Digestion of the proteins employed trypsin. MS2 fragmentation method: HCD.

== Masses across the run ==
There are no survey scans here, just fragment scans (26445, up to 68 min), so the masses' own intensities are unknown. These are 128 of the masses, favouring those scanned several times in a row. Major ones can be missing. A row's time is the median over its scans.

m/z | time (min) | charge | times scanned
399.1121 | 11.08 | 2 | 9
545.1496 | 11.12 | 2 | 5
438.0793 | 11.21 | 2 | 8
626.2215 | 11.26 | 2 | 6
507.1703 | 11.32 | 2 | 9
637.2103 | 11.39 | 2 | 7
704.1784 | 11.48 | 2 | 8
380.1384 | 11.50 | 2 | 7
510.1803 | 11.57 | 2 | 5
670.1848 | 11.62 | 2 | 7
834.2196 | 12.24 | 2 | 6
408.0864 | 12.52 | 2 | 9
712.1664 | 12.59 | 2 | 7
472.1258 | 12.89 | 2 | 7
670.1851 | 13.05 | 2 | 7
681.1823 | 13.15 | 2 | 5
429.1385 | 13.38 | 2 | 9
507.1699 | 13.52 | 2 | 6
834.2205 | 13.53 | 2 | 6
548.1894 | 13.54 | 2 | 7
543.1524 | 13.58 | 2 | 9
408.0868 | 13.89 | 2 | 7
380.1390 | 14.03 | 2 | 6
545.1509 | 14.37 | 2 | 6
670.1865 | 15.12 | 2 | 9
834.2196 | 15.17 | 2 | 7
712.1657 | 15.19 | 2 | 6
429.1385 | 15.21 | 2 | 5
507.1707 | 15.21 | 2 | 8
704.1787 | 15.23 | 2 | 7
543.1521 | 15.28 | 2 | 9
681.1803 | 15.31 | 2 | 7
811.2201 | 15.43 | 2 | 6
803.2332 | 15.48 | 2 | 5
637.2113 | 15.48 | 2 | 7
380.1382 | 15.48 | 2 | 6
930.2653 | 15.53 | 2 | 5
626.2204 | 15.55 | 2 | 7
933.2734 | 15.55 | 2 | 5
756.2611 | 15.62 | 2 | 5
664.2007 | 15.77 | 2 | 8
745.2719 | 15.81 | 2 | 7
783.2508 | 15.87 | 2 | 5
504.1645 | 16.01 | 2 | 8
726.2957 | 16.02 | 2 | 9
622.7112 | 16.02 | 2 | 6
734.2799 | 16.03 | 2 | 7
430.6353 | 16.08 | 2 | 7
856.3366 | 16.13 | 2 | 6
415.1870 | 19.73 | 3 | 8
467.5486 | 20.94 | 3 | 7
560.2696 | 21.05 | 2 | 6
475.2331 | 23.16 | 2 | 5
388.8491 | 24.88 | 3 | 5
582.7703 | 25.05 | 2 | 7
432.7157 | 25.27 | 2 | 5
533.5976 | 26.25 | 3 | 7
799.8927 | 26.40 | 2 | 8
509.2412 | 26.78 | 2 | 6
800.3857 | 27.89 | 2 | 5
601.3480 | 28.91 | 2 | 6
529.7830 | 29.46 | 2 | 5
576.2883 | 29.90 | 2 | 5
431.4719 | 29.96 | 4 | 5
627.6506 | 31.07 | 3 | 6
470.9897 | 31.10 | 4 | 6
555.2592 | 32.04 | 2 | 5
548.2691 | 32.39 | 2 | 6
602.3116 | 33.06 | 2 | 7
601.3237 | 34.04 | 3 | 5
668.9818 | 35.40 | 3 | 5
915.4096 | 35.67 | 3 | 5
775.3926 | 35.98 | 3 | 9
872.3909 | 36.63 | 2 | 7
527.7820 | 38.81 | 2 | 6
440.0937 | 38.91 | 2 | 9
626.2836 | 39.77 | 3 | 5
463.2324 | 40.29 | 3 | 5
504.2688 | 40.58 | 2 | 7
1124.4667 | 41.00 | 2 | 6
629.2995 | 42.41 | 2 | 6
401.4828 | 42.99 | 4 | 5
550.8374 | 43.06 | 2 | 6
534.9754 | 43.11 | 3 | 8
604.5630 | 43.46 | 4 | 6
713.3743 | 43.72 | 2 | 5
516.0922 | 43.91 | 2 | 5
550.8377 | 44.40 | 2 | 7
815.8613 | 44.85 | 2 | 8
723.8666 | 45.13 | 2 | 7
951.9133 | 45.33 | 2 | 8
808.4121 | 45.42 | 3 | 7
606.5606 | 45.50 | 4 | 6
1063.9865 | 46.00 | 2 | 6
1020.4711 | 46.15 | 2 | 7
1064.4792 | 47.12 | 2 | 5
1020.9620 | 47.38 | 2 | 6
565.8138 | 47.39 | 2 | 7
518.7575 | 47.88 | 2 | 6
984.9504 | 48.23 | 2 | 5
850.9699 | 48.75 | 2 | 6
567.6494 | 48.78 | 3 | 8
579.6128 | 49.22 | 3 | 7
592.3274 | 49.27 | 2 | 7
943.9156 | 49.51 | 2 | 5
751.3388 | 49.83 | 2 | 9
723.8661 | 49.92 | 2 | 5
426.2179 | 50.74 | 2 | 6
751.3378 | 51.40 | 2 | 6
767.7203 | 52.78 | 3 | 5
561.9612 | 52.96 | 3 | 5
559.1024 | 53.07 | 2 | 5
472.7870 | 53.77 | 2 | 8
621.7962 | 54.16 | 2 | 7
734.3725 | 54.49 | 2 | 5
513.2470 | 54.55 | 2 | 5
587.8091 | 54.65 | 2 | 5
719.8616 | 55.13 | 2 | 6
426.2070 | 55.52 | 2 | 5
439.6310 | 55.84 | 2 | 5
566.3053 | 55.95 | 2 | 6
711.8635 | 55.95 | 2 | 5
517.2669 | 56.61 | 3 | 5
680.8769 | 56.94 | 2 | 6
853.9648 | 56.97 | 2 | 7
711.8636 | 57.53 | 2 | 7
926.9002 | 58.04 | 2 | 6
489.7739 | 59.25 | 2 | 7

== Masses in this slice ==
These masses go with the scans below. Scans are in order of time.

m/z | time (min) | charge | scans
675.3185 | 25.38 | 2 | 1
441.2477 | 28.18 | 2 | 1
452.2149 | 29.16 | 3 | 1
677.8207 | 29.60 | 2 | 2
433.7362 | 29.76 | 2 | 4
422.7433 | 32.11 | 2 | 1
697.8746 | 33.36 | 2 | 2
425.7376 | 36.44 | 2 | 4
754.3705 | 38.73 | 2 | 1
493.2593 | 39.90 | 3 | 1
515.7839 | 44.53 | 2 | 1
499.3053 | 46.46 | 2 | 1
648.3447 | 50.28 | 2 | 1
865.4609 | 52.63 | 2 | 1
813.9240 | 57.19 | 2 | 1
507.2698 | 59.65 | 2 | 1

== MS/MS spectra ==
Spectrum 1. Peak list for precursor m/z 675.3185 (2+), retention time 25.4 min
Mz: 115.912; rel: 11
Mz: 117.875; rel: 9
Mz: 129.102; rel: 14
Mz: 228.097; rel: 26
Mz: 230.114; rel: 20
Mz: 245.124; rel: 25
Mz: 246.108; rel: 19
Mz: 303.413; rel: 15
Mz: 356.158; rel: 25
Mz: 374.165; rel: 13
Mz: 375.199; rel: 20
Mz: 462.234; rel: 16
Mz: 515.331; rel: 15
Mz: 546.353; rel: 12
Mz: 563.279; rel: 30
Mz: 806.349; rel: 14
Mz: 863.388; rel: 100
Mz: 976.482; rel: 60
Assignment: SGTQLGNETSNNK (prob. 0.99)
Fragment matches: y1-H2O (129.102); b3-H2O (228.097); TQ internal (230.114); b3 (246.108); b4-H2O (356.158); b4 (374.165); y3 (375.199); y4 (462.234); y5 (563.279); y7 (806.349); y8 (863.388); y9 (976.482)

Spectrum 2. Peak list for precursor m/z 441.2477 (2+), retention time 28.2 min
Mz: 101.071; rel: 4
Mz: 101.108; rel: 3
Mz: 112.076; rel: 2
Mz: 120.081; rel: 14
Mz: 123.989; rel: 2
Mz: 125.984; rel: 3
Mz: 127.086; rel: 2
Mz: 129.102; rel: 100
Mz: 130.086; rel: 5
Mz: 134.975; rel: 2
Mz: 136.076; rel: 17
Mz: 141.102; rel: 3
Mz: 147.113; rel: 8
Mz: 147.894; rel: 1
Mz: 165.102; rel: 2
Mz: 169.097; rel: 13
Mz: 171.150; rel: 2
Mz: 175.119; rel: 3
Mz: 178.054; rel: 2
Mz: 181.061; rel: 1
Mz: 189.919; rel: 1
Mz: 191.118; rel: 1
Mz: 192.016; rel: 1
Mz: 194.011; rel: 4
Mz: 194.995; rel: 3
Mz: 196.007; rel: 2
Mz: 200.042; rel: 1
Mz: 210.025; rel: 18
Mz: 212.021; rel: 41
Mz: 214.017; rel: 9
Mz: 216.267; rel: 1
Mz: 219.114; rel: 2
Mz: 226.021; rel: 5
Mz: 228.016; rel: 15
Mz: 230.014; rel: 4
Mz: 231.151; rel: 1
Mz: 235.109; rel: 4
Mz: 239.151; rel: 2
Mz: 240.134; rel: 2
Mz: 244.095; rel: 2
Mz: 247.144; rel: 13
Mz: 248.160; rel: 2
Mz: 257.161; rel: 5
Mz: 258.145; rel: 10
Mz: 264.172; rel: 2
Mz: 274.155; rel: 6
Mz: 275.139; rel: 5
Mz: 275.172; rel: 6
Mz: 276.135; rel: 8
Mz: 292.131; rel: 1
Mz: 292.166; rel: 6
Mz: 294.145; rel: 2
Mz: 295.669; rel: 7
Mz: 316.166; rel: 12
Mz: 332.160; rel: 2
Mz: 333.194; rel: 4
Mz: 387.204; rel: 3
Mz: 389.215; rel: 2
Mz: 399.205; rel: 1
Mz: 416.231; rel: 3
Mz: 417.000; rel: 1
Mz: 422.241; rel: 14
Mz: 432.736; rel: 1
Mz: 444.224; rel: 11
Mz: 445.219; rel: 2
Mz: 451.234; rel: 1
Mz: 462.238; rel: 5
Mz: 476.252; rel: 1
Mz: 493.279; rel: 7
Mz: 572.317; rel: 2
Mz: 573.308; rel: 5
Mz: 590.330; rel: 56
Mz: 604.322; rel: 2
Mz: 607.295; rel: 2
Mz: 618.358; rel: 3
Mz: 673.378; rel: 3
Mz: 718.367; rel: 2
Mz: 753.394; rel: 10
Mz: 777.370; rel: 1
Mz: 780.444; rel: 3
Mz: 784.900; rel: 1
Assignment: KYPAFQK (prob. 0.99)
Fragment matches: immonium Q (101.071); a1 (101.108); immonium F (120.081); y1-H2O (129.102); y1-NH3 (130.086); immonium Y (136.076); y1 (147.113); y4²⁺ (247.144); y2-H2O (257.161); y2-NH3 (258.145); a2 (264.172); b2-H2O (274.155); b2-NH3 (275.139); y2 (275.172); b2 (292.166); y5²⁺ (295.669); PAF internal (316.166); YPA internal (332.160); b3 (389.215); y3 (422.241); p-NH3²⁺ (432.736); PAFQ internal (444.224); y4-NH3 (476.252); y4 (493.279); y5-NH3 (573.308); y5 (590.330); y6 (753.394)

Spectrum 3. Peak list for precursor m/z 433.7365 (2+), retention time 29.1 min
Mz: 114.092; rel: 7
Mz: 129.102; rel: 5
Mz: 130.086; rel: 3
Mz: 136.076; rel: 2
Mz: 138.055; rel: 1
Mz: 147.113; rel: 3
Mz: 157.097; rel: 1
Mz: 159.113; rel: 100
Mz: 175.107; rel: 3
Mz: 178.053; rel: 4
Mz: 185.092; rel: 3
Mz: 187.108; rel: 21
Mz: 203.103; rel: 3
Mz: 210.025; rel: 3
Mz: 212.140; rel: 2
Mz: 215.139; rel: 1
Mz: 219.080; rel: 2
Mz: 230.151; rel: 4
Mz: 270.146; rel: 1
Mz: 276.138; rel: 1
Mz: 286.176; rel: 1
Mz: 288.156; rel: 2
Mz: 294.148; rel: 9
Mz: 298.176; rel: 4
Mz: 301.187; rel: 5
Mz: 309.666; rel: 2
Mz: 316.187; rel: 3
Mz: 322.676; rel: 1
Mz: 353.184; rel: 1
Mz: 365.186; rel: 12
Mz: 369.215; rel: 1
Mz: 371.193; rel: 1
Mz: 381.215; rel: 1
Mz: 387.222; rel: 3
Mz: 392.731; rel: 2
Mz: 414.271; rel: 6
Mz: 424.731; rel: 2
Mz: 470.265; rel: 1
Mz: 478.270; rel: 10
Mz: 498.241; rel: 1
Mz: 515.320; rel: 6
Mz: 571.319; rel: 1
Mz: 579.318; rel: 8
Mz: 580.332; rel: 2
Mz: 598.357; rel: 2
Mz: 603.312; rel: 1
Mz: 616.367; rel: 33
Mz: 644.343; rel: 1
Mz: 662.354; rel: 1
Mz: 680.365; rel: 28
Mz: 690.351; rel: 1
Assignment: SVTTLAM(+15.99)K (prob. 0.99)
Fragment matches: y1-H2O (129.102); y1-NH3 (130.086); y1 (147.113); a2 (159.113); TT-CO internal (175.107); TT-H2O internal (185.092); b2 (187.108); TT internal (203.103); TL internal (215.139); AM(+15.99) internal (219.080); y2-CH4SO (230.151); b3-H2O (270.146); y2-H2O (276.138); TLA internal (286.176); b3 (288.156); y2 (294.148); TTL-H2O internal (298.176); y3-CH4SO (301.187); TTL internal (316.187); y3 (365.186); b4-H2O (371.193); y7-H2O²⁺ (381.215); TTLA internal (387.222); y4-CH4SO (414.271); p-H2O²⁺ (424.731); y4 (478.270); y5-CH4SO (515.320); y5 (579.318); y6-CH4SO (616.367); y6-H2O (662.354); y6 (680.365)

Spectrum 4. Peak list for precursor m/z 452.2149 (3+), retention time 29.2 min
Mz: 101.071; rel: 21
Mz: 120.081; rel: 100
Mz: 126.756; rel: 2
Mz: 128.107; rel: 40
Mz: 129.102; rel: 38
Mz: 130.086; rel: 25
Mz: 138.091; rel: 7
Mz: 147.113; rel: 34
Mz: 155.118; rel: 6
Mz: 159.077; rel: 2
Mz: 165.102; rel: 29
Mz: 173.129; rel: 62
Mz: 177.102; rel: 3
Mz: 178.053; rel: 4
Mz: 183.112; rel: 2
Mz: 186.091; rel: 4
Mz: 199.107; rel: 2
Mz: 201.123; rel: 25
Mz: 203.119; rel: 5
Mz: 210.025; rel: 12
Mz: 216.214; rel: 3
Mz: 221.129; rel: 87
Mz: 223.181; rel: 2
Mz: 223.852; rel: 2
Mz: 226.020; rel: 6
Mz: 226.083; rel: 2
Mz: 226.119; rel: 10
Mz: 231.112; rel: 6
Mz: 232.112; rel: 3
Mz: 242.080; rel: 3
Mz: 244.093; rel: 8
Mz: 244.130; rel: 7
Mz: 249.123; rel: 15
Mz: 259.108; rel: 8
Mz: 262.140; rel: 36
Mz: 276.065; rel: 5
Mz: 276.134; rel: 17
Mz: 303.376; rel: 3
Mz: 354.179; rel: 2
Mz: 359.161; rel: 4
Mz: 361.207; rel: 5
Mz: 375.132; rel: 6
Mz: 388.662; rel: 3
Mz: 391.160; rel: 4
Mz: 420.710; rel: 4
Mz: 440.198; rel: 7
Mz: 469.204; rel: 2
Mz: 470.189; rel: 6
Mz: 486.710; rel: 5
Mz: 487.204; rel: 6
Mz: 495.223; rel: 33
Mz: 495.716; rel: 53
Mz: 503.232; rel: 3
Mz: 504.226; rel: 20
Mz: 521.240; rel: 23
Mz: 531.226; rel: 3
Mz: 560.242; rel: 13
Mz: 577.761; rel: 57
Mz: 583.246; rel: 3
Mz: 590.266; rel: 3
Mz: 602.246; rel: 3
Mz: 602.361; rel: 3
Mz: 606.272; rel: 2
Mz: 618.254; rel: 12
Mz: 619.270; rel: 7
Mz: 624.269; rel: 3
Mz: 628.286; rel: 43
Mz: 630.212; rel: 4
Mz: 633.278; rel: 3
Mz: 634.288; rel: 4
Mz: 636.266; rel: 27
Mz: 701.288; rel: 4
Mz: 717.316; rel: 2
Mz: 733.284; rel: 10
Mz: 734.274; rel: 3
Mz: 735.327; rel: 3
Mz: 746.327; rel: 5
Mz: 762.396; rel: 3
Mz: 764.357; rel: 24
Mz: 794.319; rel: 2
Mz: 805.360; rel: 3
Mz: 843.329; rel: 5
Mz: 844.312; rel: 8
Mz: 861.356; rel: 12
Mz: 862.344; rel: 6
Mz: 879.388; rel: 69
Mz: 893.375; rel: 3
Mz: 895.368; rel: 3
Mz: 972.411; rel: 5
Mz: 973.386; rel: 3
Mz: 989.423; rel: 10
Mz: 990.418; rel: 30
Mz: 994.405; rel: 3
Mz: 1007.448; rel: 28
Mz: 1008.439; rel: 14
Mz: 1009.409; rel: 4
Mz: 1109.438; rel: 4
Assignment: VTFQDKDC(+57.02)VDK (prob. 0.99)
Fragment matches: immonium Q (101.071); immonium F (120.081); y1-H2O (129.102); y1-NH3 (130.086); y1 (147.113); a2 (173.129); b2-H2O (183.112); b2 (201.123); TF-CO internal (221.129); TF-H2O internal (231.112); QD internal (244.093); y2-H2O (244.130); TF internal (249.123); y2 (262.140); DC(+57.02) internal (276.065); FQ internal (276.134); y3 (361.207); DC(+57.02)V internal (375.132); FQD internal (391.160); y7²⁺ (440.198); y8-H2O²⁺ (495.223); y8-NH3²⁺ (495.716); y4-H2O (503.232); y8²⁺ (504.226); y4 (521.240); y9²⁺ (577.761); y5-H2O (618.254); y10²⁺ (628.286); y5 (636.266); y6 (764.357); y7 (879.388); y8-NH3 (990.418); y8 (1007.448)

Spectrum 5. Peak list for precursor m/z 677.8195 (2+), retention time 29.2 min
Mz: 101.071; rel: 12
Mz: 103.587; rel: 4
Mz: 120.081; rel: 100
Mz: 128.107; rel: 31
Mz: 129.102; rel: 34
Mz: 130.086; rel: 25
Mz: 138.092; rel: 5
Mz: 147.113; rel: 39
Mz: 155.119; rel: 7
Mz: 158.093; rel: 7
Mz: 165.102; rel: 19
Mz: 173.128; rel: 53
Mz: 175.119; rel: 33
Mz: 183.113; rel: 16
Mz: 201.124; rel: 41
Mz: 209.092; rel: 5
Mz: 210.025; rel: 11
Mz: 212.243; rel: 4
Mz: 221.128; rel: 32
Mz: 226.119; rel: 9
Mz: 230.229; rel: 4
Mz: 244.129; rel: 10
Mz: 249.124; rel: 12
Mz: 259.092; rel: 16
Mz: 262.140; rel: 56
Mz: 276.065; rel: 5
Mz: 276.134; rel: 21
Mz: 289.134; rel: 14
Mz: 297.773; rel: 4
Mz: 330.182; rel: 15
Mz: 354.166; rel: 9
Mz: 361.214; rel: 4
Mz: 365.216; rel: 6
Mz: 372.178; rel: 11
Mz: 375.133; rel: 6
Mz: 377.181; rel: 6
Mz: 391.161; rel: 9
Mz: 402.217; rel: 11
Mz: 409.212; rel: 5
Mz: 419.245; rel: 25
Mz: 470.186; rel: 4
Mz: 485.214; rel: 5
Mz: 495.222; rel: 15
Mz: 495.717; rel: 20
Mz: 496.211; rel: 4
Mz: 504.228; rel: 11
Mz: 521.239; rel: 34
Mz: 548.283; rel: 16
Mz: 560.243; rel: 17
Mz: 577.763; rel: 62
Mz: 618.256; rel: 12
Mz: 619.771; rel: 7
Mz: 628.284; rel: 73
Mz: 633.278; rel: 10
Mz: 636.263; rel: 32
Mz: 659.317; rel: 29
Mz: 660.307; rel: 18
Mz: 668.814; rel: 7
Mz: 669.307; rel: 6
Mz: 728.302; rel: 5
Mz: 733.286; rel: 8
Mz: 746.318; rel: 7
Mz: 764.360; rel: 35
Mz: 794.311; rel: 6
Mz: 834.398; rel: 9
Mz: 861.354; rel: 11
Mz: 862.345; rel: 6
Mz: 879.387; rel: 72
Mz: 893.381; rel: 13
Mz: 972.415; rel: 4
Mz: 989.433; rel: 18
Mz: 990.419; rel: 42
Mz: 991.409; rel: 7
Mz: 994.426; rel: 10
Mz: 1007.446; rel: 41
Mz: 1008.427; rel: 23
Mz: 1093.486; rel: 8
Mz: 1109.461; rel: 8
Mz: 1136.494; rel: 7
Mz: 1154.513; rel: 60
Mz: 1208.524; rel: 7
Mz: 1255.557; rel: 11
Same neutral mass as scan 4, in a different charge state and at about the same time. Recurring here: that scan's y4, y5, y6, y7, y8, y8²⁺, y9²⁺ and y10²⁺.
Assignment: VTFQDKDC(+57.02)VDK (prob. 0.99)
Fragment matches: immonium Q (101.071); immonium F (120.081); y1-H2O (129.102); y1-NH3 (130.086); y1 (147.113); a2 (173.128); b2-H2O (183.113); b2 (201.124); TF-CO internal (221.128); y2-H2O (244.129); TF internal (249.124); y2 (262.140); DC(+57.02) internal (276.065); FQ internal (276.134); b3-H2O (330.182); DC(+57.02)V internal (375.133); TFQ internal (377.181); FQD internal (391.161); y8-H2O²⁺ (495.222); y8-NH3²⁺ (495.717); y8²⁺ (504.228); y4 (521.239); y9²⁺ (577.763); y5-H2O (618.256); y10-NH3²⁺ (619.771); y10²⁺ (628.284); y5 (636.263); p-H2O²⁺ (668.814); p-NH3²⁺ (669.307); y6 (764.360); b7 (834.398); y7 (879.387); y8-H2O (989.433); y8-NH3 (990.419); b8 (994.426); y8 (1007.446); y9-H2O (1136.494); y9 (1154.513); b10 (1208.524); y10 (1255.557)

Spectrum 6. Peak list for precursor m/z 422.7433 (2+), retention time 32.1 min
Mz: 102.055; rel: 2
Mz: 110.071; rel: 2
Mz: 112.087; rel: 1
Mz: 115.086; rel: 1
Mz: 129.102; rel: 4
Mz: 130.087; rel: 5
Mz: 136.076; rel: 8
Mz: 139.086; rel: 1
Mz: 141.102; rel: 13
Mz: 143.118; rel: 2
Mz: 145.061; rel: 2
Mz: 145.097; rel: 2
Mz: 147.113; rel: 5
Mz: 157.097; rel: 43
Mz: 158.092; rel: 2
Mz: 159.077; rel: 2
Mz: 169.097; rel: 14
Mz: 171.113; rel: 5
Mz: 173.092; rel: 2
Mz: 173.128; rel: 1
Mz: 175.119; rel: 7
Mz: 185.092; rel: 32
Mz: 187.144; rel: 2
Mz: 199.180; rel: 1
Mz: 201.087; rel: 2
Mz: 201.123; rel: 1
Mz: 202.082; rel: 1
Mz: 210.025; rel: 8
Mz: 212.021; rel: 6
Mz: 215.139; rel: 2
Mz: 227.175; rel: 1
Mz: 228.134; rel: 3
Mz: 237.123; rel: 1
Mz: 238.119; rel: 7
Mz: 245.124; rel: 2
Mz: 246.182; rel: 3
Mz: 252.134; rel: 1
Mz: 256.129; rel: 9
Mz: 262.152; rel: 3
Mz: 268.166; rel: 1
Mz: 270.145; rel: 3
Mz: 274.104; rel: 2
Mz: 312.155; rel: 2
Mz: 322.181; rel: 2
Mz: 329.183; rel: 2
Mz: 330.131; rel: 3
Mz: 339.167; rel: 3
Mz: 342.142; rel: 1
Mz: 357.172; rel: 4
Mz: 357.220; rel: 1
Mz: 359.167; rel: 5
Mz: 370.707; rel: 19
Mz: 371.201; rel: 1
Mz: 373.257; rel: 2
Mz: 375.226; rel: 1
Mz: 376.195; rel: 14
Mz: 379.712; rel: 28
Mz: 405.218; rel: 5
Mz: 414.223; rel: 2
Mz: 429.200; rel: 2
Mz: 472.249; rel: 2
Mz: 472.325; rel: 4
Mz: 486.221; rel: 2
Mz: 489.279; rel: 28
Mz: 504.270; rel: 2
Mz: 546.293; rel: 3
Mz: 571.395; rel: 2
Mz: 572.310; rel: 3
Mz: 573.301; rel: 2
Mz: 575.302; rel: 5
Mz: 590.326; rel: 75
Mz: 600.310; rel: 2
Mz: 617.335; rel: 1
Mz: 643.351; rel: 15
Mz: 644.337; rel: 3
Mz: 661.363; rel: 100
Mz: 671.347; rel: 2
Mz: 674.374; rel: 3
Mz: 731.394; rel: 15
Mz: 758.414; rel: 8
Assignment: IGVAEEVK (prob. 0.90)
Fragment matches: immonium E (102.055); y1-H2O (129.102); y1-NH3 (130.087); a2 (143.118); y1 (147.113); b2 (171.113); y2 (246.182); y3-H2O (357.220); y3 (375.226); y4 (504.270); y5 (575.302); y6 (674.374); y7 (731.394)

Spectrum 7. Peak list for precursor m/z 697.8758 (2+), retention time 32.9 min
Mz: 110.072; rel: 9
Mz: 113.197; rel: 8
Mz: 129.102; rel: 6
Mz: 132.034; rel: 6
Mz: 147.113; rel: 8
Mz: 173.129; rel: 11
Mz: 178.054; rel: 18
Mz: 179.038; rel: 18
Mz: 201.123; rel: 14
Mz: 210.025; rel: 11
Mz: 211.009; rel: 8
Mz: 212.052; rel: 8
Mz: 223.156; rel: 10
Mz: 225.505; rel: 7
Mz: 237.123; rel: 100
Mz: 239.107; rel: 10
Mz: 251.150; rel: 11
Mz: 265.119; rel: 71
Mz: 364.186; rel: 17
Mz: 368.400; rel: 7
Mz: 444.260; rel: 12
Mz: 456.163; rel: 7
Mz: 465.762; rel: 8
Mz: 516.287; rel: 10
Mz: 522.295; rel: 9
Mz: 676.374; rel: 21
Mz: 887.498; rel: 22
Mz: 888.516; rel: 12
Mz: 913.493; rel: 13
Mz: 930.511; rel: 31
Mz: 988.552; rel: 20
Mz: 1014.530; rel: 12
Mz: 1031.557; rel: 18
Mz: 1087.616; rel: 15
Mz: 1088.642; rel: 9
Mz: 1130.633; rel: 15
Assignment: TYVTPR(+0.98)RPFEK (prob. 0.75); TYVTPRR(+0.98)PFEK (prob. 0.15)
Same sequence; the site is what is uncertain.
Fragment matches (top candidate): y1-H2O (129.102); y1 (147.113); VT-CO internal (173.129); VT internal (201.123); a2 (237.123); b2 (265.119); b3 (364.186); y7²⁺ (465.762); y8²⁺ (516.287); y5 (676.374); y7-NH3 (913.493); y7 (930.511); y8-NH3 (1014.530); y8 (1031.557); y9 (1130.633)

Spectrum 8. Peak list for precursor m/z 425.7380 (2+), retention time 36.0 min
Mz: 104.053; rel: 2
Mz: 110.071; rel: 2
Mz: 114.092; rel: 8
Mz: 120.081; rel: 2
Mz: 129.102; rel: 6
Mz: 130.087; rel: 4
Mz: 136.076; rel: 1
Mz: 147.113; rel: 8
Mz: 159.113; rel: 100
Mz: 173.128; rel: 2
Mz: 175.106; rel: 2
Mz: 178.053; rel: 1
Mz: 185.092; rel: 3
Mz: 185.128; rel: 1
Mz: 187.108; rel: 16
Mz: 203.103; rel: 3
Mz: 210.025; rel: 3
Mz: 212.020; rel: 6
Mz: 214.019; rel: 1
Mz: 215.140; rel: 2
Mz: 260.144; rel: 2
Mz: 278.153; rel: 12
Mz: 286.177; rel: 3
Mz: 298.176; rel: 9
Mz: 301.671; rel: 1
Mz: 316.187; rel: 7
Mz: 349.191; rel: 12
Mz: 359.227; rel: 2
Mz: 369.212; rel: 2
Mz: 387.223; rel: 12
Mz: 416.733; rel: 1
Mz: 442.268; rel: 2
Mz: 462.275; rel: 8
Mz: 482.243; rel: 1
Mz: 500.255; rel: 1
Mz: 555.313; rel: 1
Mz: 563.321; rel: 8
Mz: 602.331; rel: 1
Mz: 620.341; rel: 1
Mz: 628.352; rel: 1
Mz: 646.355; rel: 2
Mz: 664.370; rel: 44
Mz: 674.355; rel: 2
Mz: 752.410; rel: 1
Against scan 3, the neutral mass is about 16.00 Da lighter. Recurring here: that scan's b2 and y1. Shifted by that mass: that scan's y2 to 278.153, y3 to 349.191, y4 to 462.275, y5 to 563.321, y6 to 664.370.
Assignment: SVTTLAMK (prob. 0.99)
Fragment matches: immonium M (104.053); y1-H2O (129.102); y1-NH3 (130.087); y1 (147.113); a2 (159.113); TT-CO internal (175.106); TT-H2O internal (185.092); LA internal (185.128); b2 (187.108); TT internal (203.103); TL internal (215.140); y2-H2O (260.144); y2 (278.153); TLA internal (286.177); TTL-H2O internal (298.176); TTL internal (316.187); y3 (349.191); TTLA internal (387.223); p-H2O²⁺ (416.733); y4 (462.275); b6-H2O (555.313); y5 (563.321); y6-H2O (646.355); y6 (664.370)

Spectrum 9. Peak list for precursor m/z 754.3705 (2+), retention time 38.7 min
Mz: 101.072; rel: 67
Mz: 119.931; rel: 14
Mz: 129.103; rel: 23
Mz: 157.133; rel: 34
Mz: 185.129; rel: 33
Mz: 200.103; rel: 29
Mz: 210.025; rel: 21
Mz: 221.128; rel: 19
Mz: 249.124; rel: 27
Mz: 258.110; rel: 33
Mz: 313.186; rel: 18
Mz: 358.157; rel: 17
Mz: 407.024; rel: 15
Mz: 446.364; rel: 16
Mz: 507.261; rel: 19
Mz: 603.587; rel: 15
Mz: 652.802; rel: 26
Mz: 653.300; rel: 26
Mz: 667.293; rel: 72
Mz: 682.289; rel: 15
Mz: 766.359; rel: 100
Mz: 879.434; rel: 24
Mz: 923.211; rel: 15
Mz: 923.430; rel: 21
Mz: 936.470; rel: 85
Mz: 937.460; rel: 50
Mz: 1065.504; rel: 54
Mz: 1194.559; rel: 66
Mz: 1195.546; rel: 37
Assignment: IAQEEGIVC(+57.02)C(+57.02)SIK via the M+1 peak (prob. 0.99)
Fragment matches: immonium Q (101.072); y1-H2O (129.103); a2 (157.133); b2 (185.129); AQ internal (200.103); QE internal (258.110); b3 (313.186); y4 (507.261); y11-H2O²⁺ (652.802); y11-NH3²⁺ (653.300); y5 (667.293); y6 (766.359); y7 (879.434); y8 (936.470); y9 (1065.504); y10 (1194.559)

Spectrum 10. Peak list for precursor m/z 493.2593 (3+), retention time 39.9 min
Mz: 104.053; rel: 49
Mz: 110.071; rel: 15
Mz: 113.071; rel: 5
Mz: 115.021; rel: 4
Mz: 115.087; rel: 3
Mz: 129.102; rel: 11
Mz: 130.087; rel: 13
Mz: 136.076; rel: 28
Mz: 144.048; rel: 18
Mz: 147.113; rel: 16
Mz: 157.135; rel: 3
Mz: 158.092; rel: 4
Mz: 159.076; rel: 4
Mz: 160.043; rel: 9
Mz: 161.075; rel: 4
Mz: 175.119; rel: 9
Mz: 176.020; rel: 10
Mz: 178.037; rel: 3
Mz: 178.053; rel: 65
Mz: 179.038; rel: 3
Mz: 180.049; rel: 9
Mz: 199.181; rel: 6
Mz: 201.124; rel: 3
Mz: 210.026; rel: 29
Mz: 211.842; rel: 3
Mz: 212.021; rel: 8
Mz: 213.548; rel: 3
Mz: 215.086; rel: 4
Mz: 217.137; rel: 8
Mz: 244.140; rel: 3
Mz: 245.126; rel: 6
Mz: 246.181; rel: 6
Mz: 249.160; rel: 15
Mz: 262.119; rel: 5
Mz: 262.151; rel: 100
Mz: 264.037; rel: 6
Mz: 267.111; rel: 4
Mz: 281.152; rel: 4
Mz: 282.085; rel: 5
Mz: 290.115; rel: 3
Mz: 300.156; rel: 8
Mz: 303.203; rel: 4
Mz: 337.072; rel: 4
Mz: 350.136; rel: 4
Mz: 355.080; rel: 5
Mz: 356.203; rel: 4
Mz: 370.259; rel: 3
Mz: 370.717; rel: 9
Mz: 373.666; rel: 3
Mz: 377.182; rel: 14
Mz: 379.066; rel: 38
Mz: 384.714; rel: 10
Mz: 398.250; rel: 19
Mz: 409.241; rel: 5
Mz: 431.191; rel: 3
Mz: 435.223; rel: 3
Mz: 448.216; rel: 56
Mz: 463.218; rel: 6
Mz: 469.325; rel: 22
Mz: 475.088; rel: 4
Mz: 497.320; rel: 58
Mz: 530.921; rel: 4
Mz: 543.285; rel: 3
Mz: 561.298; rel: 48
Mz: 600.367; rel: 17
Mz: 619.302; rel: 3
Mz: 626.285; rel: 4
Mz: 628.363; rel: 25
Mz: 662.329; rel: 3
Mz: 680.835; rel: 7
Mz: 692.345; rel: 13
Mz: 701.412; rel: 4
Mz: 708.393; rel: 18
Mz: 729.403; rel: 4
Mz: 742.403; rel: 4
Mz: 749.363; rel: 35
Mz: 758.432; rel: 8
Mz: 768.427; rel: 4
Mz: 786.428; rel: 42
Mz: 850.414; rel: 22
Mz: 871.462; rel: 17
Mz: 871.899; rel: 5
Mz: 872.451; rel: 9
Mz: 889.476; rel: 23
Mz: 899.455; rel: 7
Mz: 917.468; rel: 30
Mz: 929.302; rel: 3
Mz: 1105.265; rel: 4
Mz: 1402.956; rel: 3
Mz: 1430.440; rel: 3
Assignment: RIGAVMTGMIADSR (prob. 0.99)
Fragment matches: immonium M (104.053); y1-NH3 (158.092); TG internal (159.076); y1 (175.119); y2-H2O (244.140); y2-NH3 (245.126); b5²⁺ (249.160); y2 (262.151); y5²⁺ (281.152); MTG internal (290.115); IAD internal (300.156); b7-H2O²⁺ (356.203); y3 (377.182); b8-H2O²⁺ (384.714); b4 (398.250); y4-NH3 (431.191); y4 (448.216); a5 (469.325); b5 (497.320); y5-H2O (543.285); y5 (561.298); a6 (600.367); b6 (628.363); y6 (692.345); a7 (701.412); b7 (729.403); y7 (749.363); a8 (758.432); b8-H2O (768.427); b8 (786.428); y8 (850.414); a9 (889.476); b9-H2O (899.455); b9 (917.468)

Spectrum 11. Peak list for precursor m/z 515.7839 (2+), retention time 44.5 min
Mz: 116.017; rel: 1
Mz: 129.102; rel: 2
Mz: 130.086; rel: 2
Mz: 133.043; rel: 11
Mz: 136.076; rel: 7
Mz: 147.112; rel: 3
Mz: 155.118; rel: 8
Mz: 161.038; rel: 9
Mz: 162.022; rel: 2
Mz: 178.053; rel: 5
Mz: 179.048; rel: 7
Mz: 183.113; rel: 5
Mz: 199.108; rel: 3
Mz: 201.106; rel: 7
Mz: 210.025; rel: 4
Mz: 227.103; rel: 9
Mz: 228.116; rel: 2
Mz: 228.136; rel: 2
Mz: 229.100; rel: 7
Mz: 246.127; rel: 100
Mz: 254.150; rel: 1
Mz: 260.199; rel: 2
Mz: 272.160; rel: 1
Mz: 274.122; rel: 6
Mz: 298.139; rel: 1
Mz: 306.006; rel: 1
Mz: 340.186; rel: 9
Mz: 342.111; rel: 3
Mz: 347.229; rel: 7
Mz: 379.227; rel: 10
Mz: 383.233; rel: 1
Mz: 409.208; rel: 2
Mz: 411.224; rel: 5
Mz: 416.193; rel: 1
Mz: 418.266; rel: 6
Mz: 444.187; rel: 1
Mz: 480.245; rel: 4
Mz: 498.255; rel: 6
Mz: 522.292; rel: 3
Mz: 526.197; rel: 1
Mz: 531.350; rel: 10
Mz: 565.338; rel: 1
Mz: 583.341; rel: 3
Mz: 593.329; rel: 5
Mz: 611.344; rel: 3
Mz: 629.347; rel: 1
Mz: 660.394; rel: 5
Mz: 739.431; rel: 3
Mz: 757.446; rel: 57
Assignment: C(+57.02)IPELASLK (prob. 0.99)
Fragment matches: y1-H2O (129.102); y1-NH3 (130.086); a1 (133.043); y1 (147.112); PE-CO internal (199.108); PE internal (227.103); a2 (246.127); LAS-H2O internal (254.150); y2 (260.199); LAS internal (272.160); b2 (274.122); IPE internal (340.186); y3 (347.229); y7²⁺ (379.227); PELA internal (411.224); y4 (418.266); PELAS internal (498.255); y5 (531.350); PELASL internal (611.344); y6 (660.394); y7-H2O (739.431); y7 (757.446)

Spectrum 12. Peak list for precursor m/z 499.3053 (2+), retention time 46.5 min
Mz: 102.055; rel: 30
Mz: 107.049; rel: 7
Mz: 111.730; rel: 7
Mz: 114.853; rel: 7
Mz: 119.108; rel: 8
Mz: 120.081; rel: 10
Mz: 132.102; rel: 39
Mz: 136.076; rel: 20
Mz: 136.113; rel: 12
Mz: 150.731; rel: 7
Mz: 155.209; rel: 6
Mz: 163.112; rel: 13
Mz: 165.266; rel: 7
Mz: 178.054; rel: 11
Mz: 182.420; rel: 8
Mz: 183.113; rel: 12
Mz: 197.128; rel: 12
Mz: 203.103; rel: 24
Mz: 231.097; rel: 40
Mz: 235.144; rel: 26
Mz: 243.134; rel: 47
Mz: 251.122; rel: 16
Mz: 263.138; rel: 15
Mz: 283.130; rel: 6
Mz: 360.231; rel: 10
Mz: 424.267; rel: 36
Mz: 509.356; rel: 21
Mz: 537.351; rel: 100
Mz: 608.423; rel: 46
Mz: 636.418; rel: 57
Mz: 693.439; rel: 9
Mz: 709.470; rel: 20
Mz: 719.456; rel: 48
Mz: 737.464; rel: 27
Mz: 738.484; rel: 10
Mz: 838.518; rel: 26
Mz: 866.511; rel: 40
Assignment: RGPIIVTEL (prob. 0.99)
Fragment matches: immonium E (102.055); y1 (132.102); TE-CO internal (203.103); TE internal (231.097); y2-H2O (243.134); b7-H2O²⁺ (360.231); b4 (424.267); a5 (509.356); b5 (537.351); a6 (608.423); b6 (636.418); a7 (709.470); b7-H2O (719.456); b7 (737.464); a8 (838.518); b8 (866.511)

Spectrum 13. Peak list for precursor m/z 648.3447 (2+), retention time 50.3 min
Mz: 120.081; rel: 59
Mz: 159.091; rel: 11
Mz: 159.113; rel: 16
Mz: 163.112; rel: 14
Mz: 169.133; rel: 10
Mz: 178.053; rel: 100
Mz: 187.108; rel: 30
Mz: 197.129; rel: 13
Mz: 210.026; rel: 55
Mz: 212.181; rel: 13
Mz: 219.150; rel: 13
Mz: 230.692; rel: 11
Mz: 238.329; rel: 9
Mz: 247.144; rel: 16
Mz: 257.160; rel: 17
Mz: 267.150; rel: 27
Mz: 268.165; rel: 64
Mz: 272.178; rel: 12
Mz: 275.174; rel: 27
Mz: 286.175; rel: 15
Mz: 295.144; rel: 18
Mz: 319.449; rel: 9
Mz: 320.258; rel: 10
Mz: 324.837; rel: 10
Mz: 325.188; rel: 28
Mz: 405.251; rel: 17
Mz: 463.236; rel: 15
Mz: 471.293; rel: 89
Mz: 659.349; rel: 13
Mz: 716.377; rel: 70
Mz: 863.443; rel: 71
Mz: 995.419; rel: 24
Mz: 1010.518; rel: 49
Assignment: VSVFFGGMPVQK (prob. 0.99)
Fragment matches: immonium F (120.081); a2 (159.113); PV-CO internal (169.133); b2 (187.108); PV internal (197.129); VF-CO internal (219.150); VF internal (247.144); y2-H2O (257.160); FF-CO internal (267.150); b3-H2O (268.165); y2 (275.174); b3 (286.175); FF internal (295.144); PVQ internal (325.188); y4 (471.293); y6 (659.349); y7 (716.377); y8 (863.443); y9 (1010.518)

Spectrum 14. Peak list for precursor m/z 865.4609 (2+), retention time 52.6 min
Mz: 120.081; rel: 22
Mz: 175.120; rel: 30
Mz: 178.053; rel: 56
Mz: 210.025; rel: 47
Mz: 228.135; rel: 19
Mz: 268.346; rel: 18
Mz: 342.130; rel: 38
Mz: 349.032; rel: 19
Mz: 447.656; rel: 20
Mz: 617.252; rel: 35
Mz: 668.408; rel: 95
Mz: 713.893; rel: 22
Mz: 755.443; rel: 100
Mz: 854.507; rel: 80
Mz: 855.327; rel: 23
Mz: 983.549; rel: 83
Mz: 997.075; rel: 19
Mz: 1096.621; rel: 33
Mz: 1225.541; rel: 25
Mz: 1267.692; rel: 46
Assignment: LDSFGNLEVSPPVTVR (prob. 0.90)
Fragment matches: immonium F (120.081); y1 (175.120); NL internal (228.135); b6-NH3 (617.252); y6 (668.408); y7 (755.443); y8 (854.507); y9 (983.549); y10 (1096.621); y12 (1267.692)

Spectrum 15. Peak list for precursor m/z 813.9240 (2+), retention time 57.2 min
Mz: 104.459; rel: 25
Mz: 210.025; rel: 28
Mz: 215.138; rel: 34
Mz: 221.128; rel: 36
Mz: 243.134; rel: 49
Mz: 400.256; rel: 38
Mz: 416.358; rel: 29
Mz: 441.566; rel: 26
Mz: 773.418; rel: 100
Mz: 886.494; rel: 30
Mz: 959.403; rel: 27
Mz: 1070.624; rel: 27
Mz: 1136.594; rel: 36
Assignment: IETFSYLPFEGPVK (prob. 0.90)
Fragment matches: a2 (215.138); b2 (243.134); y4 (400.256); y7 (773.418); y8 (886.494); y10 (1136.594)

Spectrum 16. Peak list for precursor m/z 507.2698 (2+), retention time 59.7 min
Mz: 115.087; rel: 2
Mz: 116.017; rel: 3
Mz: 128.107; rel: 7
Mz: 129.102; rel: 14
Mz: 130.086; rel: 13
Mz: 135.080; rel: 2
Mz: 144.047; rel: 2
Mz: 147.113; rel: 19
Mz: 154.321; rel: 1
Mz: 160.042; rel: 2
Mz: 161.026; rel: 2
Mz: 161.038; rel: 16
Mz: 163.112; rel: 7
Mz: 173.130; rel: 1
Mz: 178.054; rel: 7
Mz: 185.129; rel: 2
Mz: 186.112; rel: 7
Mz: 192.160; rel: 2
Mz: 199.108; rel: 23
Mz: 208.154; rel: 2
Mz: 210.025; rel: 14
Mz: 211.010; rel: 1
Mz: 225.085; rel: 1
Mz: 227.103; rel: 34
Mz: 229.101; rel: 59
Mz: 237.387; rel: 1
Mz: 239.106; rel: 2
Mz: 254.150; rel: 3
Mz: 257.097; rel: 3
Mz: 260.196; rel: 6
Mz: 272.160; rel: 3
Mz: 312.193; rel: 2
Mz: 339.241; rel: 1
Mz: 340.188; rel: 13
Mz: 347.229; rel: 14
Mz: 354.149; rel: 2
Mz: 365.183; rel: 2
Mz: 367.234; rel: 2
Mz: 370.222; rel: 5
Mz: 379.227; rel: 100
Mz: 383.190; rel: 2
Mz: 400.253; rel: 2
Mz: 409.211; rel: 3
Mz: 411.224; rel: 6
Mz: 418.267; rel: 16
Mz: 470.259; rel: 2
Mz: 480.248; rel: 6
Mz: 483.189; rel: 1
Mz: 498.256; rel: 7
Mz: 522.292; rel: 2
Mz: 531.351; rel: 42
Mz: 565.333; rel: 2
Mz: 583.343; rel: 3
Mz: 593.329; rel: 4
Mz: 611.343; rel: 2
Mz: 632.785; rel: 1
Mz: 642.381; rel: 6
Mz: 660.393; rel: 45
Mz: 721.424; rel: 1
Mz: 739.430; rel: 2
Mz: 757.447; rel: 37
Compared with scan 11, the neutral mass is about 17.03 Da lighter. Shared peaks include that scan's y1, y2, y3, y4, y5, y6, y7 and y7²⁺. Moved by the same mass: scan 11's b2 to 257.097.
Assignment: C(+39.99)IPELASLK (prob. 0.75); something else (prob. 0.25)
Fragment matches: a1 (116.017); y1-H2O (129.102); y1-NH3 (130.086); y1 (147.113); LA internal (185.129); PE-CO internal (199.108); PE internal (227.103); a2 (229.101); LAS-H2O internal (254.150); b2 (257.097); y2 (260.196); LAS internal (272.160); IPE internal (340.188); y3 (347.229); b3 (354.149); y7-H2O²⁺ (370.222); y7²⁺ (379.227); y4-H2O (400.253); PELA internal (411.224); y4 (418.267); b4 (483.189); PELAS internal (498.256); y5 (531.351); PELASL internal (611.343); y6-H2O (642.381); y6 (660.393); y7-H2O (739.430); y7 (757.447)

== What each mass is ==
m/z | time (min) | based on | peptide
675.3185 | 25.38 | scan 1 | SGTQLGNETSNNK
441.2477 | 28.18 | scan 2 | KYPAFQK
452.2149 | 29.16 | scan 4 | VTFQDKDC(+57.02)VDK
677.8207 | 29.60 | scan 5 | VTFQDKDC(+57.02)VDK
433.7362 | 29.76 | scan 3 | SVTTLAM(+15.99)K
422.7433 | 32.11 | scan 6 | IGVAEEVK
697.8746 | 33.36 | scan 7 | TYVTPR(+0.98)RPFEK (site uncertain)
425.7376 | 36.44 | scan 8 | SVTTLAMK
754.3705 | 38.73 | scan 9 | IAQEEGIVC(+57.02)C(+57.02)SIK via the M+1 peak
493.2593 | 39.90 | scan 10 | RIGAVMTGMIADSR
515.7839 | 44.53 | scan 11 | C(+57.02)IPELASLK
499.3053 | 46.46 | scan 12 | RGPIIVTEL
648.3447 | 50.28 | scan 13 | VSVFFGGMPVQK
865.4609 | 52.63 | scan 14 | LDSFGNLEVSPPVTVR
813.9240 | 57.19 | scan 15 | IETFSYLPFEGPVK
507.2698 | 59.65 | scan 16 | C(+39.99)IPELASLK (uncertain)